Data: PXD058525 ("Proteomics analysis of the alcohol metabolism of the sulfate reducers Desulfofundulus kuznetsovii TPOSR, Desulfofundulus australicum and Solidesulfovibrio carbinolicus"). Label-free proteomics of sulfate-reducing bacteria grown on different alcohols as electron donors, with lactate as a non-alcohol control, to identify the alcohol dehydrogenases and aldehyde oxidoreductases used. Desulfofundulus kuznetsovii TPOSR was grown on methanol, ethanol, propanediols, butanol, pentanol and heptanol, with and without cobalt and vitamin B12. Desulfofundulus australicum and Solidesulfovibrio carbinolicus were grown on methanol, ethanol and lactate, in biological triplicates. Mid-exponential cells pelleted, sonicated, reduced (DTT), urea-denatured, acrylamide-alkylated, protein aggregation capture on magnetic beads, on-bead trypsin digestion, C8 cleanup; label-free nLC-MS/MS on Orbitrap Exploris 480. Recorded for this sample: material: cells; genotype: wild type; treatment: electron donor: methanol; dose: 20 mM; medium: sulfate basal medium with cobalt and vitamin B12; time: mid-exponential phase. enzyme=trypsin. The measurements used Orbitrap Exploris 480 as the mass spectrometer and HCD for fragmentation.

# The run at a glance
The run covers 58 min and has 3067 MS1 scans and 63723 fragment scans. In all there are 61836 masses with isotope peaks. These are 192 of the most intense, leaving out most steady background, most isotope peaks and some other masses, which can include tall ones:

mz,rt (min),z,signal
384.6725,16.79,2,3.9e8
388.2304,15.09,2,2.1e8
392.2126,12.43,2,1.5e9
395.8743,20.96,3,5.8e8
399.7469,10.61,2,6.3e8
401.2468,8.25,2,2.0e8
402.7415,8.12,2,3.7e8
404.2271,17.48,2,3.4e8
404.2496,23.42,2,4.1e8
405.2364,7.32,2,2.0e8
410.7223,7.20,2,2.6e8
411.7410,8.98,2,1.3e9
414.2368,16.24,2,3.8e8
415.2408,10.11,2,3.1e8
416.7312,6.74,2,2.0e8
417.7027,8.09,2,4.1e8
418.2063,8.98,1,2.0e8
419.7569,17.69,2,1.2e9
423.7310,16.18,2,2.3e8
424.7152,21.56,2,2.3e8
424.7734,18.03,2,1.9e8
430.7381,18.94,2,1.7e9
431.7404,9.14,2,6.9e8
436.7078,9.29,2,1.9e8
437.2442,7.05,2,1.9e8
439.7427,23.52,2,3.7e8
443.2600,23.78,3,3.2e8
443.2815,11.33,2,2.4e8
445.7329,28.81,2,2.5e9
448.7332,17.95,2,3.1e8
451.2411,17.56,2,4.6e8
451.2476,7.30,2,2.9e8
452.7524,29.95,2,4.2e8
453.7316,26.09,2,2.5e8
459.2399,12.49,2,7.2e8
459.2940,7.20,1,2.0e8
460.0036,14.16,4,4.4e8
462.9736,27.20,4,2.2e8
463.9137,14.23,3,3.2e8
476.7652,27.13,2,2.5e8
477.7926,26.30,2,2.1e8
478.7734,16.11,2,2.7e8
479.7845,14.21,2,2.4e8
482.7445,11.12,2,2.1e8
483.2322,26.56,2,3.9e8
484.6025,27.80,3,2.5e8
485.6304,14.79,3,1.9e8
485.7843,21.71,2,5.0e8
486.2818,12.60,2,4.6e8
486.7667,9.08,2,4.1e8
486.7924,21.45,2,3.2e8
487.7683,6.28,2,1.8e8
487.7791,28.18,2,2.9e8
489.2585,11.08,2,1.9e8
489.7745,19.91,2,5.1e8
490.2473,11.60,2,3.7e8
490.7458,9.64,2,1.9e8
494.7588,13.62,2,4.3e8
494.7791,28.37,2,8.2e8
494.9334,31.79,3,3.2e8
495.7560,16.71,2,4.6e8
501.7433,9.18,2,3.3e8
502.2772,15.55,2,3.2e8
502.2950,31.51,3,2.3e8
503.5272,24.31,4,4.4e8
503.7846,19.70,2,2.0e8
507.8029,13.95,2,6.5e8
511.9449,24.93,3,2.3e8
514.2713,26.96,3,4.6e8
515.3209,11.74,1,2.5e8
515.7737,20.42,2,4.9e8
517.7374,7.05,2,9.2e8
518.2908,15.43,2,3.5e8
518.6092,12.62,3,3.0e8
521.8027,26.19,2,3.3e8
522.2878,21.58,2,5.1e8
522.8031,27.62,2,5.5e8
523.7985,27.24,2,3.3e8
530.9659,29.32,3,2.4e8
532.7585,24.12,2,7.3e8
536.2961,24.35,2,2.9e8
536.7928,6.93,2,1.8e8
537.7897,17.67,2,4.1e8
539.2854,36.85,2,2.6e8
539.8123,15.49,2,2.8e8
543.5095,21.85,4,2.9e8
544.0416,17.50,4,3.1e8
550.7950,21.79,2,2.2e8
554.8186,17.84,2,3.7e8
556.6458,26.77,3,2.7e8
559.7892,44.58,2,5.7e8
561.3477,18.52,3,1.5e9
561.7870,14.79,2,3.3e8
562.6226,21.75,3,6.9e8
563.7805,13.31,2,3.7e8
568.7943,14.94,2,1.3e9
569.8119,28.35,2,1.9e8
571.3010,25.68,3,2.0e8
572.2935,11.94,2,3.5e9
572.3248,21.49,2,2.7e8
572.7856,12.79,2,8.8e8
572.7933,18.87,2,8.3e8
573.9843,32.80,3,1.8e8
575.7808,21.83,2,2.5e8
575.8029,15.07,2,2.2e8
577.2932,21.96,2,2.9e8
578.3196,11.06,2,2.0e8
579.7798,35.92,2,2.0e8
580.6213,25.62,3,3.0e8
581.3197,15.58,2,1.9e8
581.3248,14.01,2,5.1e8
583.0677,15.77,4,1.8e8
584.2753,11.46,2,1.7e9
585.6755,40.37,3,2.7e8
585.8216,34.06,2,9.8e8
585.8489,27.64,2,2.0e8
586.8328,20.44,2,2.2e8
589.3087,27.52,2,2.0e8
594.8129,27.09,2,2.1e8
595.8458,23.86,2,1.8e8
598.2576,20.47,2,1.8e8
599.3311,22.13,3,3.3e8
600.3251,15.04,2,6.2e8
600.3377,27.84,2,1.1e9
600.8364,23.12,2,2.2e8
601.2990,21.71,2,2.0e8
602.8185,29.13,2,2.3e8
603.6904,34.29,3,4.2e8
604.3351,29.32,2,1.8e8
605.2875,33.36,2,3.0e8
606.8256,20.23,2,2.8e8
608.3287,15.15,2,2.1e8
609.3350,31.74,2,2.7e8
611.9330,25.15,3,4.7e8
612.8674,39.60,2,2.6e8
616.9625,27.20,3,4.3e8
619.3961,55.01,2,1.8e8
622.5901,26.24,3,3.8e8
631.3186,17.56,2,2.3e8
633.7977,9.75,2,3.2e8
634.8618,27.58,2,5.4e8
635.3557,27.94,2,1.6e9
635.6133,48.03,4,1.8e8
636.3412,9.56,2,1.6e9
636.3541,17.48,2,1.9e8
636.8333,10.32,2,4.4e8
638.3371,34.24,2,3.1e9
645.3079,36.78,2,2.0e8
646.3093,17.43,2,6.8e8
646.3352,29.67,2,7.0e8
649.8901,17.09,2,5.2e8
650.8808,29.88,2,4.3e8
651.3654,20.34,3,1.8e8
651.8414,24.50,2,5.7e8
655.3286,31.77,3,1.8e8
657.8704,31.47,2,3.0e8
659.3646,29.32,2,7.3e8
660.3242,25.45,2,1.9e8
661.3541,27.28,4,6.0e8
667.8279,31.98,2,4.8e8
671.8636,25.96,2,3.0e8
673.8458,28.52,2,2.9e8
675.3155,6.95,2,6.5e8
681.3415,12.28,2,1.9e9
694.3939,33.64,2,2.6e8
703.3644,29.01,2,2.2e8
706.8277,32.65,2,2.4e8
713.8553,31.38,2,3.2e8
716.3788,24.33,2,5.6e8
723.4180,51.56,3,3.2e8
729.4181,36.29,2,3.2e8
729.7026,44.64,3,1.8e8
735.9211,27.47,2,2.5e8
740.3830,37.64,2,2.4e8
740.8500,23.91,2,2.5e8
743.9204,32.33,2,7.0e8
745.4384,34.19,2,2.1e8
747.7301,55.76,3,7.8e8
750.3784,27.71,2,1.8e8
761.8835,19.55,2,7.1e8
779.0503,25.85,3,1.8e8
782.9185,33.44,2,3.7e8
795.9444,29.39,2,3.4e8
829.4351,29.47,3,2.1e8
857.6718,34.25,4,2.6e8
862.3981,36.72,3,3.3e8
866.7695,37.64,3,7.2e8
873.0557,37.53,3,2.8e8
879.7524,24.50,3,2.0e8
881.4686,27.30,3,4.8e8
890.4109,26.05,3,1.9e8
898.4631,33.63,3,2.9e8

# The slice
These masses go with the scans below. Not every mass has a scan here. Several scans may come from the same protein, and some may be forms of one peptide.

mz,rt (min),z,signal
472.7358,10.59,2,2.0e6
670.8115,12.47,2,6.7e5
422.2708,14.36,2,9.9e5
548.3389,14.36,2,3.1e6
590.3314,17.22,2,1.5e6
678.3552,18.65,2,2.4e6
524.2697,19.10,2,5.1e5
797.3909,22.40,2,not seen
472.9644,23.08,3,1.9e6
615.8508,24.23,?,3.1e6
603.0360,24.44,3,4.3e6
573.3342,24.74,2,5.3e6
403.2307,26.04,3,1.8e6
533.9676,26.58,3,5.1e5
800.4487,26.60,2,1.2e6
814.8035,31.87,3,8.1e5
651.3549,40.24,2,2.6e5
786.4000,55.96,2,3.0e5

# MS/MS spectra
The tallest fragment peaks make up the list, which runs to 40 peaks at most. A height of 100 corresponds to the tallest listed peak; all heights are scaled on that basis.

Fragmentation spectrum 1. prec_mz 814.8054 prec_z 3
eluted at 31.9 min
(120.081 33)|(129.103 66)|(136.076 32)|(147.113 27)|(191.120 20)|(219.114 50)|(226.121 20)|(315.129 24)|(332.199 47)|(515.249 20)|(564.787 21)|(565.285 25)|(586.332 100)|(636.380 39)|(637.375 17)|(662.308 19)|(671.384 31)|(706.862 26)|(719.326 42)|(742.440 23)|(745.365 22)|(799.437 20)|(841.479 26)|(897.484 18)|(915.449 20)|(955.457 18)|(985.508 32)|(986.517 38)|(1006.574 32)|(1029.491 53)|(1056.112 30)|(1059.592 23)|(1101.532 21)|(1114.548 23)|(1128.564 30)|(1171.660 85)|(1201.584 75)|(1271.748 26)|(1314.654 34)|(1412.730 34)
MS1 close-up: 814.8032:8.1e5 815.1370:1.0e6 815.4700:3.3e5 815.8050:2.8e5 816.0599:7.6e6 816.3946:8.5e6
Best candidate: AFLVAVNKTDLVPQKDMLALQK
Probability: 90%
Explained peaks:
- 147.113: y1
- 1171.660: y10
- 586.332: y10++
- 1006.574: y18++
- 1056.112: y19++
- 219.114: b2
- 332.199: b3
- 1059.592: b10
- 1271.748: b12
- 636.380: b12++
- 129.103: y1-H2O
- 191.120: a2
- 120.081: immonium F

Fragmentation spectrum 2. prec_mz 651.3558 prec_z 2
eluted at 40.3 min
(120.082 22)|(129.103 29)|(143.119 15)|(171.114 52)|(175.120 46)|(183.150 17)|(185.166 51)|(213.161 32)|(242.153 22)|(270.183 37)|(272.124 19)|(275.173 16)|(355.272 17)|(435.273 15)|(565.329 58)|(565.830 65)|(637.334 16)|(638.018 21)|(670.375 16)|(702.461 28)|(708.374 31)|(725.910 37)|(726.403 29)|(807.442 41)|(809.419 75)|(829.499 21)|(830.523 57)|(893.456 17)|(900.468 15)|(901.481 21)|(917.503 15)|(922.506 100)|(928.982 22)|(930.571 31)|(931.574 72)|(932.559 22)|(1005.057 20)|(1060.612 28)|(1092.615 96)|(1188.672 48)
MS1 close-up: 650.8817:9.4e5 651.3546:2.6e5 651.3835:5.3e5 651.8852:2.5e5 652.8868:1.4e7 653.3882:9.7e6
Best candidate: not identified

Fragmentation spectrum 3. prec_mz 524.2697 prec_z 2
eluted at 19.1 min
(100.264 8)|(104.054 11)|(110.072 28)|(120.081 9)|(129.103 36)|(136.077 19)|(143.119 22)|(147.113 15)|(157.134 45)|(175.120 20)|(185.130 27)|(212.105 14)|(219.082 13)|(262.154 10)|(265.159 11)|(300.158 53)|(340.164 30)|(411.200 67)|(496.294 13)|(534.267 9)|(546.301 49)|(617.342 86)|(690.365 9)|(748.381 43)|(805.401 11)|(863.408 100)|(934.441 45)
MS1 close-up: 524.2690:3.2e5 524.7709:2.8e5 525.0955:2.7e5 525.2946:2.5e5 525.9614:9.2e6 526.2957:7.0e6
Best candidate: LADMAGNLSR
Probability: 99%
Explained peaks:
- 175.120: y1
- 262.154: y2
- 546.301: y5
- 617.342: y6
- 748.381: y7
- 863.408: y8
- 934.441: y9
- 185.130: b2
- 300.158: b3
- 157.134: a2
- 104.054: immonium M

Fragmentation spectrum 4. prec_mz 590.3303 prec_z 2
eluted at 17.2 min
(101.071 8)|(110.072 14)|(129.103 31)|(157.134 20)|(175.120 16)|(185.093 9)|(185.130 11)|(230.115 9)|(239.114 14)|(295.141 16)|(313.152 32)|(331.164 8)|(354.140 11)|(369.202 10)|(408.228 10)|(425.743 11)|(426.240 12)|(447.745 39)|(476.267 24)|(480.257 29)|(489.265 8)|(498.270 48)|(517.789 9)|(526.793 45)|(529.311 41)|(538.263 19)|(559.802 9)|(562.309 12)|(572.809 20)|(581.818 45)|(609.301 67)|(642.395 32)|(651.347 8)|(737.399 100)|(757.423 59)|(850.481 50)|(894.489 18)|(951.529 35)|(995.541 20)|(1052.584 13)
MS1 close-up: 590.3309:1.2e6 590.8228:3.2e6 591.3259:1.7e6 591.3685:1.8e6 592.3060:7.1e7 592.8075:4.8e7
Best candidate: AITHDLPGVTR
Probability: 99%
Explained peaks:
- 175.120: y1
- 529.311: y5
- 642.395: y6
- 757.423: y7
- 894.489: y8
- 447.745: y8++
- 995.541: y9
- 498.270: y9++
- 185.130: b2
- 538.263: b5
- 651.347: b6
- 489.265: y9-H2O++
- 157.134: a2
- 581.818: parent-NH3++
- 239.114: int TH
- 354.140: int THD
- 110.072: immonium H
Likely co-fragmented peptide: GATTLKEFASR, charge 2, m/z 590.82; its peaks: b3 230.115, b4 331.164, y4 480.257, y5 609.301, y6 737.399, y7 850.481, y8 951.529, y9 1052.584

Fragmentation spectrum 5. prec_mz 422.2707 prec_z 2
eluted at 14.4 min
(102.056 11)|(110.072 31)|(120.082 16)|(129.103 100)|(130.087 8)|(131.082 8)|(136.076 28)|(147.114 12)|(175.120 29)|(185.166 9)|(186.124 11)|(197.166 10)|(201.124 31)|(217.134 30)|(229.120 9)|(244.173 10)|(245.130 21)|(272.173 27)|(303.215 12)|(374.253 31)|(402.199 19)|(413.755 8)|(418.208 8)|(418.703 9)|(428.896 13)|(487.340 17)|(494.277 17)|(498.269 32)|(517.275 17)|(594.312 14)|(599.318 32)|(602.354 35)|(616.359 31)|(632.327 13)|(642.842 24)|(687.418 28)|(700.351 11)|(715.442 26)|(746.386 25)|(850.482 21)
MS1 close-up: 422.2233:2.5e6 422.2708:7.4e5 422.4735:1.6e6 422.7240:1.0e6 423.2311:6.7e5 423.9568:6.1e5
Best candidate: no reliable match

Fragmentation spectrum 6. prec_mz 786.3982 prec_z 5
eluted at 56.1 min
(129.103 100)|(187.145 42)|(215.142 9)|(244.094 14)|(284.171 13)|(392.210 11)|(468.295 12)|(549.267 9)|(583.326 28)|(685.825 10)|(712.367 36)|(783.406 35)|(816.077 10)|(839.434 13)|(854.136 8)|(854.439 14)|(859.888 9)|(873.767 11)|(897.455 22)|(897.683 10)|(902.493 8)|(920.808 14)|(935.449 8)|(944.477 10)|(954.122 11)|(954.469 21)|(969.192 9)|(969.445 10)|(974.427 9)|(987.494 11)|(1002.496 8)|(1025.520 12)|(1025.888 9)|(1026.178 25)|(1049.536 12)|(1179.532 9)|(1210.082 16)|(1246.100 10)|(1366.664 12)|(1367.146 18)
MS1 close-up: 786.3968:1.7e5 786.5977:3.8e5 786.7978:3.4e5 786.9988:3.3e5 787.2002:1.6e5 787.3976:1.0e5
Best candidate: not identified

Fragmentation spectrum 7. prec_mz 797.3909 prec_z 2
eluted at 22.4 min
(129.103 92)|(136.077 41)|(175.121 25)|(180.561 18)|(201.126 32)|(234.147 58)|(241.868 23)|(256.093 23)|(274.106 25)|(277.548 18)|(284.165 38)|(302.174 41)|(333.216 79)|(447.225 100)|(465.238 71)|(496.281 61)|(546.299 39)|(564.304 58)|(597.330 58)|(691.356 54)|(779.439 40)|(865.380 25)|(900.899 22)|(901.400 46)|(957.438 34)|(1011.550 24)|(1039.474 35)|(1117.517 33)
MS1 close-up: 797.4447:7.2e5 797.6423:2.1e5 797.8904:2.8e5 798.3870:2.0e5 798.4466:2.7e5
Best candidate: unidentified

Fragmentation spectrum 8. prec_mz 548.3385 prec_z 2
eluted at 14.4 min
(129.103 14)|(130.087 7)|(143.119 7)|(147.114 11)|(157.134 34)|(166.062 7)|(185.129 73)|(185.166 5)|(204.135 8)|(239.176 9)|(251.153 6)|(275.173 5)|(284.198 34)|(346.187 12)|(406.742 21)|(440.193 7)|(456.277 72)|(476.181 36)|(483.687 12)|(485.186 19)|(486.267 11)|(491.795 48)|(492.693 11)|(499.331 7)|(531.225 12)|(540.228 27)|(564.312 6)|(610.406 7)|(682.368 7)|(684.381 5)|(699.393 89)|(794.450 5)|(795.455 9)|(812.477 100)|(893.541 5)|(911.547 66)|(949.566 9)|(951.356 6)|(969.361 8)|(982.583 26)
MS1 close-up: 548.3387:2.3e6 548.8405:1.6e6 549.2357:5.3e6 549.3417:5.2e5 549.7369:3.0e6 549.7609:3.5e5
Best candidate: LAVLGRPNAGK
Probability: 99%
Explained peaks:
- 147.114: y1
- 204.135: y2
- 275.173: y3
- 486.267: y5
- 699.393: y7
- 812.477: y8
- 406.742: y8++
- 911.547: y9
- 456.277: y9++
- 982.583: y10
- 491.795: y10++
- 185.129: b2
- 284.198: b3
- 610.406: b6
- 949.566: b10
- 129.103: y1-H2O
- 130.087: y1-NH3
- 682.368: y7-NH3
- 795.455: y8-NH3
- 157.134: a2

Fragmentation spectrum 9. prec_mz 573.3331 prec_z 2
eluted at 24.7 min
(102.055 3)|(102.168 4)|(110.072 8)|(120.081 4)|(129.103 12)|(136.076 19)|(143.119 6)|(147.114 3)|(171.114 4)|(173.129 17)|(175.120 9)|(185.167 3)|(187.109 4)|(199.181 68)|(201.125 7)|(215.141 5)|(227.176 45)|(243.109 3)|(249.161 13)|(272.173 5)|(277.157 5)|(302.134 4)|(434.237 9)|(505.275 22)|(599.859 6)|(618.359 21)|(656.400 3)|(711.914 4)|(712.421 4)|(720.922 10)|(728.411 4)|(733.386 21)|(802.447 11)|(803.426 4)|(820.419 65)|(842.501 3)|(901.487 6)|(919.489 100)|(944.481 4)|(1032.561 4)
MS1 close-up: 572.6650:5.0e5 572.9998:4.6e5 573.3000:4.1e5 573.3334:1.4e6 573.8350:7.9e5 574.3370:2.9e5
Best candidate: LIVSDIAGTTR
Probability: 99%
Explained peaks:
- 175.120: y1
- 434.237: y4
- 505.275: y5
- 618.359: y6
- 733.386: y7
- 820.419: y8
- 919.489: y9
- 227.176: b2
- 712.421: b7
- 199.181: a2
- 187.109: int VS
- 302.134: int VSD

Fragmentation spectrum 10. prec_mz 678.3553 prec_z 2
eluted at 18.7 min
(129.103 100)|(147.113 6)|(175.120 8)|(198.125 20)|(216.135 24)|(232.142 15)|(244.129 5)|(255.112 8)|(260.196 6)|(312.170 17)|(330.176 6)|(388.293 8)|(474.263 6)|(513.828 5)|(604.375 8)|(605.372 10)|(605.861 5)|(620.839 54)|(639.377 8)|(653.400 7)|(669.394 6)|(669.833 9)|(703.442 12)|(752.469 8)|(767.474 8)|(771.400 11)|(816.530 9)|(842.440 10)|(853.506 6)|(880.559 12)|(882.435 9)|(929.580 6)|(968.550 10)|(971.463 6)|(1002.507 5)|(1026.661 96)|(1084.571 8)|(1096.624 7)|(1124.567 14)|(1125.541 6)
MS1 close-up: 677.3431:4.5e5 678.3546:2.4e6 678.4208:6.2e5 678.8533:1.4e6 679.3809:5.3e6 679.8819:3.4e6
Best candidate: DRLEAPAEIEGR
Probability: 99%
Explained peaks:
- 175.120: y1
- 232.142: y2
- 474.263: y4
- 771.400: y7
- 842.440: y8
- 1084.571: y10
- 620.839: y11++
- 882.435: b8
- 1124.567: b10
- 255.112: b2-NH3
- 669.833: parent-NH3++

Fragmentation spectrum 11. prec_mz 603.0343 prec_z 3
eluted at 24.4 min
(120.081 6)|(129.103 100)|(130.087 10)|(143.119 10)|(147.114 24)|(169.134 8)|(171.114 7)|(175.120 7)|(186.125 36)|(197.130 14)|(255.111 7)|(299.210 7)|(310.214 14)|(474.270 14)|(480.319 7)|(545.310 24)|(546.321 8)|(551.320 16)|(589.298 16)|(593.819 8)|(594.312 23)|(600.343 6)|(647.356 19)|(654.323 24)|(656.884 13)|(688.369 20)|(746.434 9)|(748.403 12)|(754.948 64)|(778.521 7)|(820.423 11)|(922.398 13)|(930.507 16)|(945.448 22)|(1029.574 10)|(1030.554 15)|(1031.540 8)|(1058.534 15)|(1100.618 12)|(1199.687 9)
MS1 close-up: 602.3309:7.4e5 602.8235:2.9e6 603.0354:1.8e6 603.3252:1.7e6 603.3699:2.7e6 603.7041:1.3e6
Best candidate: LGKPVIVAVNKVDGLER
Probability: 99%
Explained peaks:
- 175.120: y1
- 474.270: y4
- 589.298: y5
- 688.369: y6
- 930.507: y8
- 1029.574: y9
- 1100.618: y10
- 1199.687: y11
- 600.343: y11++
- 656.884: y12++
- 754.948: y14++
- 171.114: b2
- 299.210: b3
- 778.521: b8
- 746.434: y14-NH3++
- 143.119: a2
- 310.214: int PVI
- 480.319: int PVIVA
Likely co-fragmented peptide: DRLPGDFSGLK, charge 2, m/z 602.82; its peaks: y1 147.114, y5 551.320, b6 654.323, y8 820.423, b9 945.448, b10 1058.534

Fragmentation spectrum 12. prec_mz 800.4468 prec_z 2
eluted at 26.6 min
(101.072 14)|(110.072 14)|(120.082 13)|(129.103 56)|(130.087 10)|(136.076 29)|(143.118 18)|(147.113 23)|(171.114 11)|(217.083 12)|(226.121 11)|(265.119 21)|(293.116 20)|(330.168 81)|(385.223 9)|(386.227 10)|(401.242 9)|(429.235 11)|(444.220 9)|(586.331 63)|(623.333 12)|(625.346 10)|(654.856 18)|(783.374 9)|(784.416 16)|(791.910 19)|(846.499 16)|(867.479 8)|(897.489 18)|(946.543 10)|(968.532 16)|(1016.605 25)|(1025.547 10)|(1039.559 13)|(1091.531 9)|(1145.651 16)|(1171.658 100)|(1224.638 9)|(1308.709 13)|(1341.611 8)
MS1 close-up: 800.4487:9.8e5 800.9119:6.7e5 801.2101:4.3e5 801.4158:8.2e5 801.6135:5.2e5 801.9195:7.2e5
Against scan 1, this peptide measures about 842.52 Da lighter. Shared peaks include that scan's y1, y10 and y10++. Shifted by that mass: that scan's b10 to 217.083 (b2 here), b12 to 429.235 (b4 here).
Best candidate: TDLVPQKDMLALQK
Probability: 90%
Explained peaks:
- 147.113: y1
- 946.543: y8
- 1171.658: y10
- 586.331: y10++
- 217.083: b2
- 330.168: b3
- 429.235: b4
- 129.103: y1-H2O
- 130.087: y1-NH3
- 1308.709: b12-NH3
- 654.856: b12-NH3++
- 401.242: a4
- 226.121: int PQ
- 101.072: immonium Q

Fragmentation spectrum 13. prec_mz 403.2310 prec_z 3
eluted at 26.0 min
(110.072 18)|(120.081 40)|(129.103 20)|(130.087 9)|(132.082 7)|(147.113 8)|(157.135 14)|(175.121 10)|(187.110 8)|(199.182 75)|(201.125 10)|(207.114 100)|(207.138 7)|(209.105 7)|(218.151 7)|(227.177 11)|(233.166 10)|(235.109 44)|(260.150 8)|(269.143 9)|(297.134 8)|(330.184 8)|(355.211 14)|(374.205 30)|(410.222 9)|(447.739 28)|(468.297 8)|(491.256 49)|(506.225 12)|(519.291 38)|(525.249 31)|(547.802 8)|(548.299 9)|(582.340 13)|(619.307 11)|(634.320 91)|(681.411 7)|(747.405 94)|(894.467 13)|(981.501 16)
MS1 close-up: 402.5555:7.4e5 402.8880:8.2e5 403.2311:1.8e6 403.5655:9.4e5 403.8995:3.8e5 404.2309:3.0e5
Best candidate: LISFLDSERK
Probability: 99%
Explained peaks:
- 147.113: y1
- 519.291: y4
- 260.150: y4++
- 634.320: y5
- 747.405: y6
- 374.205: y6++
- 894.467: y7
- 447.739: y7++
- 981.501: y8
- 491.256: y8++
- 547.802: y9++
- 227.177: b2
- 129.103: y1-H2O
- 130.087: y1-NH3
- 199.182: a2
- 201.125: int IS
- 207.114: int SF-CO
- 235.109: int SF
- 120.081: immonium F
- 548.299: y9++ isotope

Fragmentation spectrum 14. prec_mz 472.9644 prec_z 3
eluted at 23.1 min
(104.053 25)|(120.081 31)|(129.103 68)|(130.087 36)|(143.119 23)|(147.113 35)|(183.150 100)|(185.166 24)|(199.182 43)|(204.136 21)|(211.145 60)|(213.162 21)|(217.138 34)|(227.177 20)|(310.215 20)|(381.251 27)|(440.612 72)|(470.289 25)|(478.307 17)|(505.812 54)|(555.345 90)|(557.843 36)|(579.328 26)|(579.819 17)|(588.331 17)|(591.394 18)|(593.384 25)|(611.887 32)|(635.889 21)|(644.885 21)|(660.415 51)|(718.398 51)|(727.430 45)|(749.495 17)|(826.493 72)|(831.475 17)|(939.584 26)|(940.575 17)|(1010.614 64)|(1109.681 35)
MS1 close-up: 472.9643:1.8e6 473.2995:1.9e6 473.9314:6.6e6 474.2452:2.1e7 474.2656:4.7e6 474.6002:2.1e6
Best candidate: PPIVAIVGRPNVGK
Probability: 99%
Explained peaks:
- 147.113: y1
- 204.136: y2
- 727.430: y7
- 826.493: y8
- 939.584: y9
- 470.289: y9++
- 1010.614: y10
- 505.812: y10++
- 1109.681: y11
- 555.345: y11++
- 611.887: y12++
- 660.415: y13++
- 440.612: y13+++
- 478.307: b5
- 591.394: b6
- 557.843: b11++
- 635.889: b13++
- 129.103: y1-H2O
- 130.087: y1-NH3
- 183.150: int PI-CO
- 185.166: int IV-CO
- 211.145: int PI
- 213.162: int IV
- 310.215: int PIV
- 381.251: int PIVA

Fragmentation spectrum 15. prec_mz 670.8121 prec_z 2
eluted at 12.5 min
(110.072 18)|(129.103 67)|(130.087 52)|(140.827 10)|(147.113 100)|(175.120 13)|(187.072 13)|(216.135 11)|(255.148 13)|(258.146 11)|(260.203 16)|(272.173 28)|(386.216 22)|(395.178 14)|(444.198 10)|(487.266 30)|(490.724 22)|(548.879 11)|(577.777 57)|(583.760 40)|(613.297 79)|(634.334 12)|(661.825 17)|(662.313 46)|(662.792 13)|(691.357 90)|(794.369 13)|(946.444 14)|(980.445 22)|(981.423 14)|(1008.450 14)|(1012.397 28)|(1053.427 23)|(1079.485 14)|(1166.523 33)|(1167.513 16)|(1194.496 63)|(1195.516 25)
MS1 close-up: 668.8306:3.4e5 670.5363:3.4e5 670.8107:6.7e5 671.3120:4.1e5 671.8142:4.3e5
Best candidate: no peptide assigned

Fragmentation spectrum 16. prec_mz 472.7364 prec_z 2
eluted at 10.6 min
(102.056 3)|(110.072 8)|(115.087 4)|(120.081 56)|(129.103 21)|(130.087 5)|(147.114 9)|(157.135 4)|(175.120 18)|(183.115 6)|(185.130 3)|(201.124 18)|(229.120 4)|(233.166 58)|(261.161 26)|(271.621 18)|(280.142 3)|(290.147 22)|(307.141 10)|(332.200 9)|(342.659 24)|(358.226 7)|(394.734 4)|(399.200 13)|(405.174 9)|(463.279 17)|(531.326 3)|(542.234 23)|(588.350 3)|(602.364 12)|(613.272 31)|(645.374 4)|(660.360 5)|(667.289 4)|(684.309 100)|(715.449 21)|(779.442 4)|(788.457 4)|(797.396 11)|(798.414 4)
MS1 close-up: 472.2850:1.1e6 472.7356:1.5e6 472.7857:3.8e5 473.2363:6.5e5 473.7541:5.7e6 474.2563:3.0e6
Best candidate: FLAAHDDR
Probability: 99%
Explained peaks:
- 175.120: y1
- 290.147: y2
- 405.174: y3
- 542.234: y4
- 271.621: y4++
- 613.272: y5
- 307.141: y5++
- 684.309: y6
- 342.659: y6++
- 797.396: y7
- 399.200: y7++
- 261.161: b2
- 332.200: b3
- 667.289: y6-NH3
- 233.166: a2
- 157.135: int LA-CO
- 185.130: int LA
- 280.142: int AAH
- 110.072: immonium H
- 120.081: immonium F

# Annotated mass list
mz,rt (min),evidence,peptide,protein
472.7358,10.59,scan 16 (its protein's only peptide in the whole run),FLAAHDDR,Uncharacterized protein (A0A4P6HL92) (rests on one peptide)
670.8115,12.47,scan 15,not assigned,-
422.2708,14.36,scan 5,not assigned,-
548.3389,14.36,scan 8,LAVLGRPNAGK,der
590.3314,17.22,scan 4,AITHDLPGVTR,der
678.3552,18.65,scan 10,DRLEAPAEIEGR,der
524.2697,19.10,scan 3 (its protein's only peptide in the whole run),LADMAGNLSR,SGNH hydrolase-type esterase domain-containing protein (A0A4P6HP67) (rests on one peptide)
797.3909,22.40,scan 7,not assigned,-
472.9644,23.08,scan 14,PPIVAIVGRPNVGK,der
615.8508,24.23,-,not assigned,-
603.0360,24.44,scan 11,LGKPVIVAVNKVDGLER,der
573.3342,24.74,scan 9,LIVSDIAGTTR,der
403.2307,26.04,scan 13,LISFLDSERK,der
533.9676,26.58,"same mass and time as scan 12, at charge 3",TDLVPQKDMLALQK,der
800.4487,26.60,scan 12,TDLVPQKDMLALQK,der
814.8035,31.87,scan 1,AFLVAVNKTDLVPQKDMLALQK,der
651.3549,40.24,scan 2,not assigned,-
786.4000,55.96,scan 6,not assigned,-

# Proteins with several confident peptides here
- Scans 1, 4, 8, 9, 10, 11, 12, 13 and 14: 9 peptides of GTPase Der (der, A0A4P6HIC9, Solidesulfovibrio carbinolicus). These scans cover residues 2-15, 28-50, 110-126, 182-192, 205-215 and 282-313 of its 444 residues.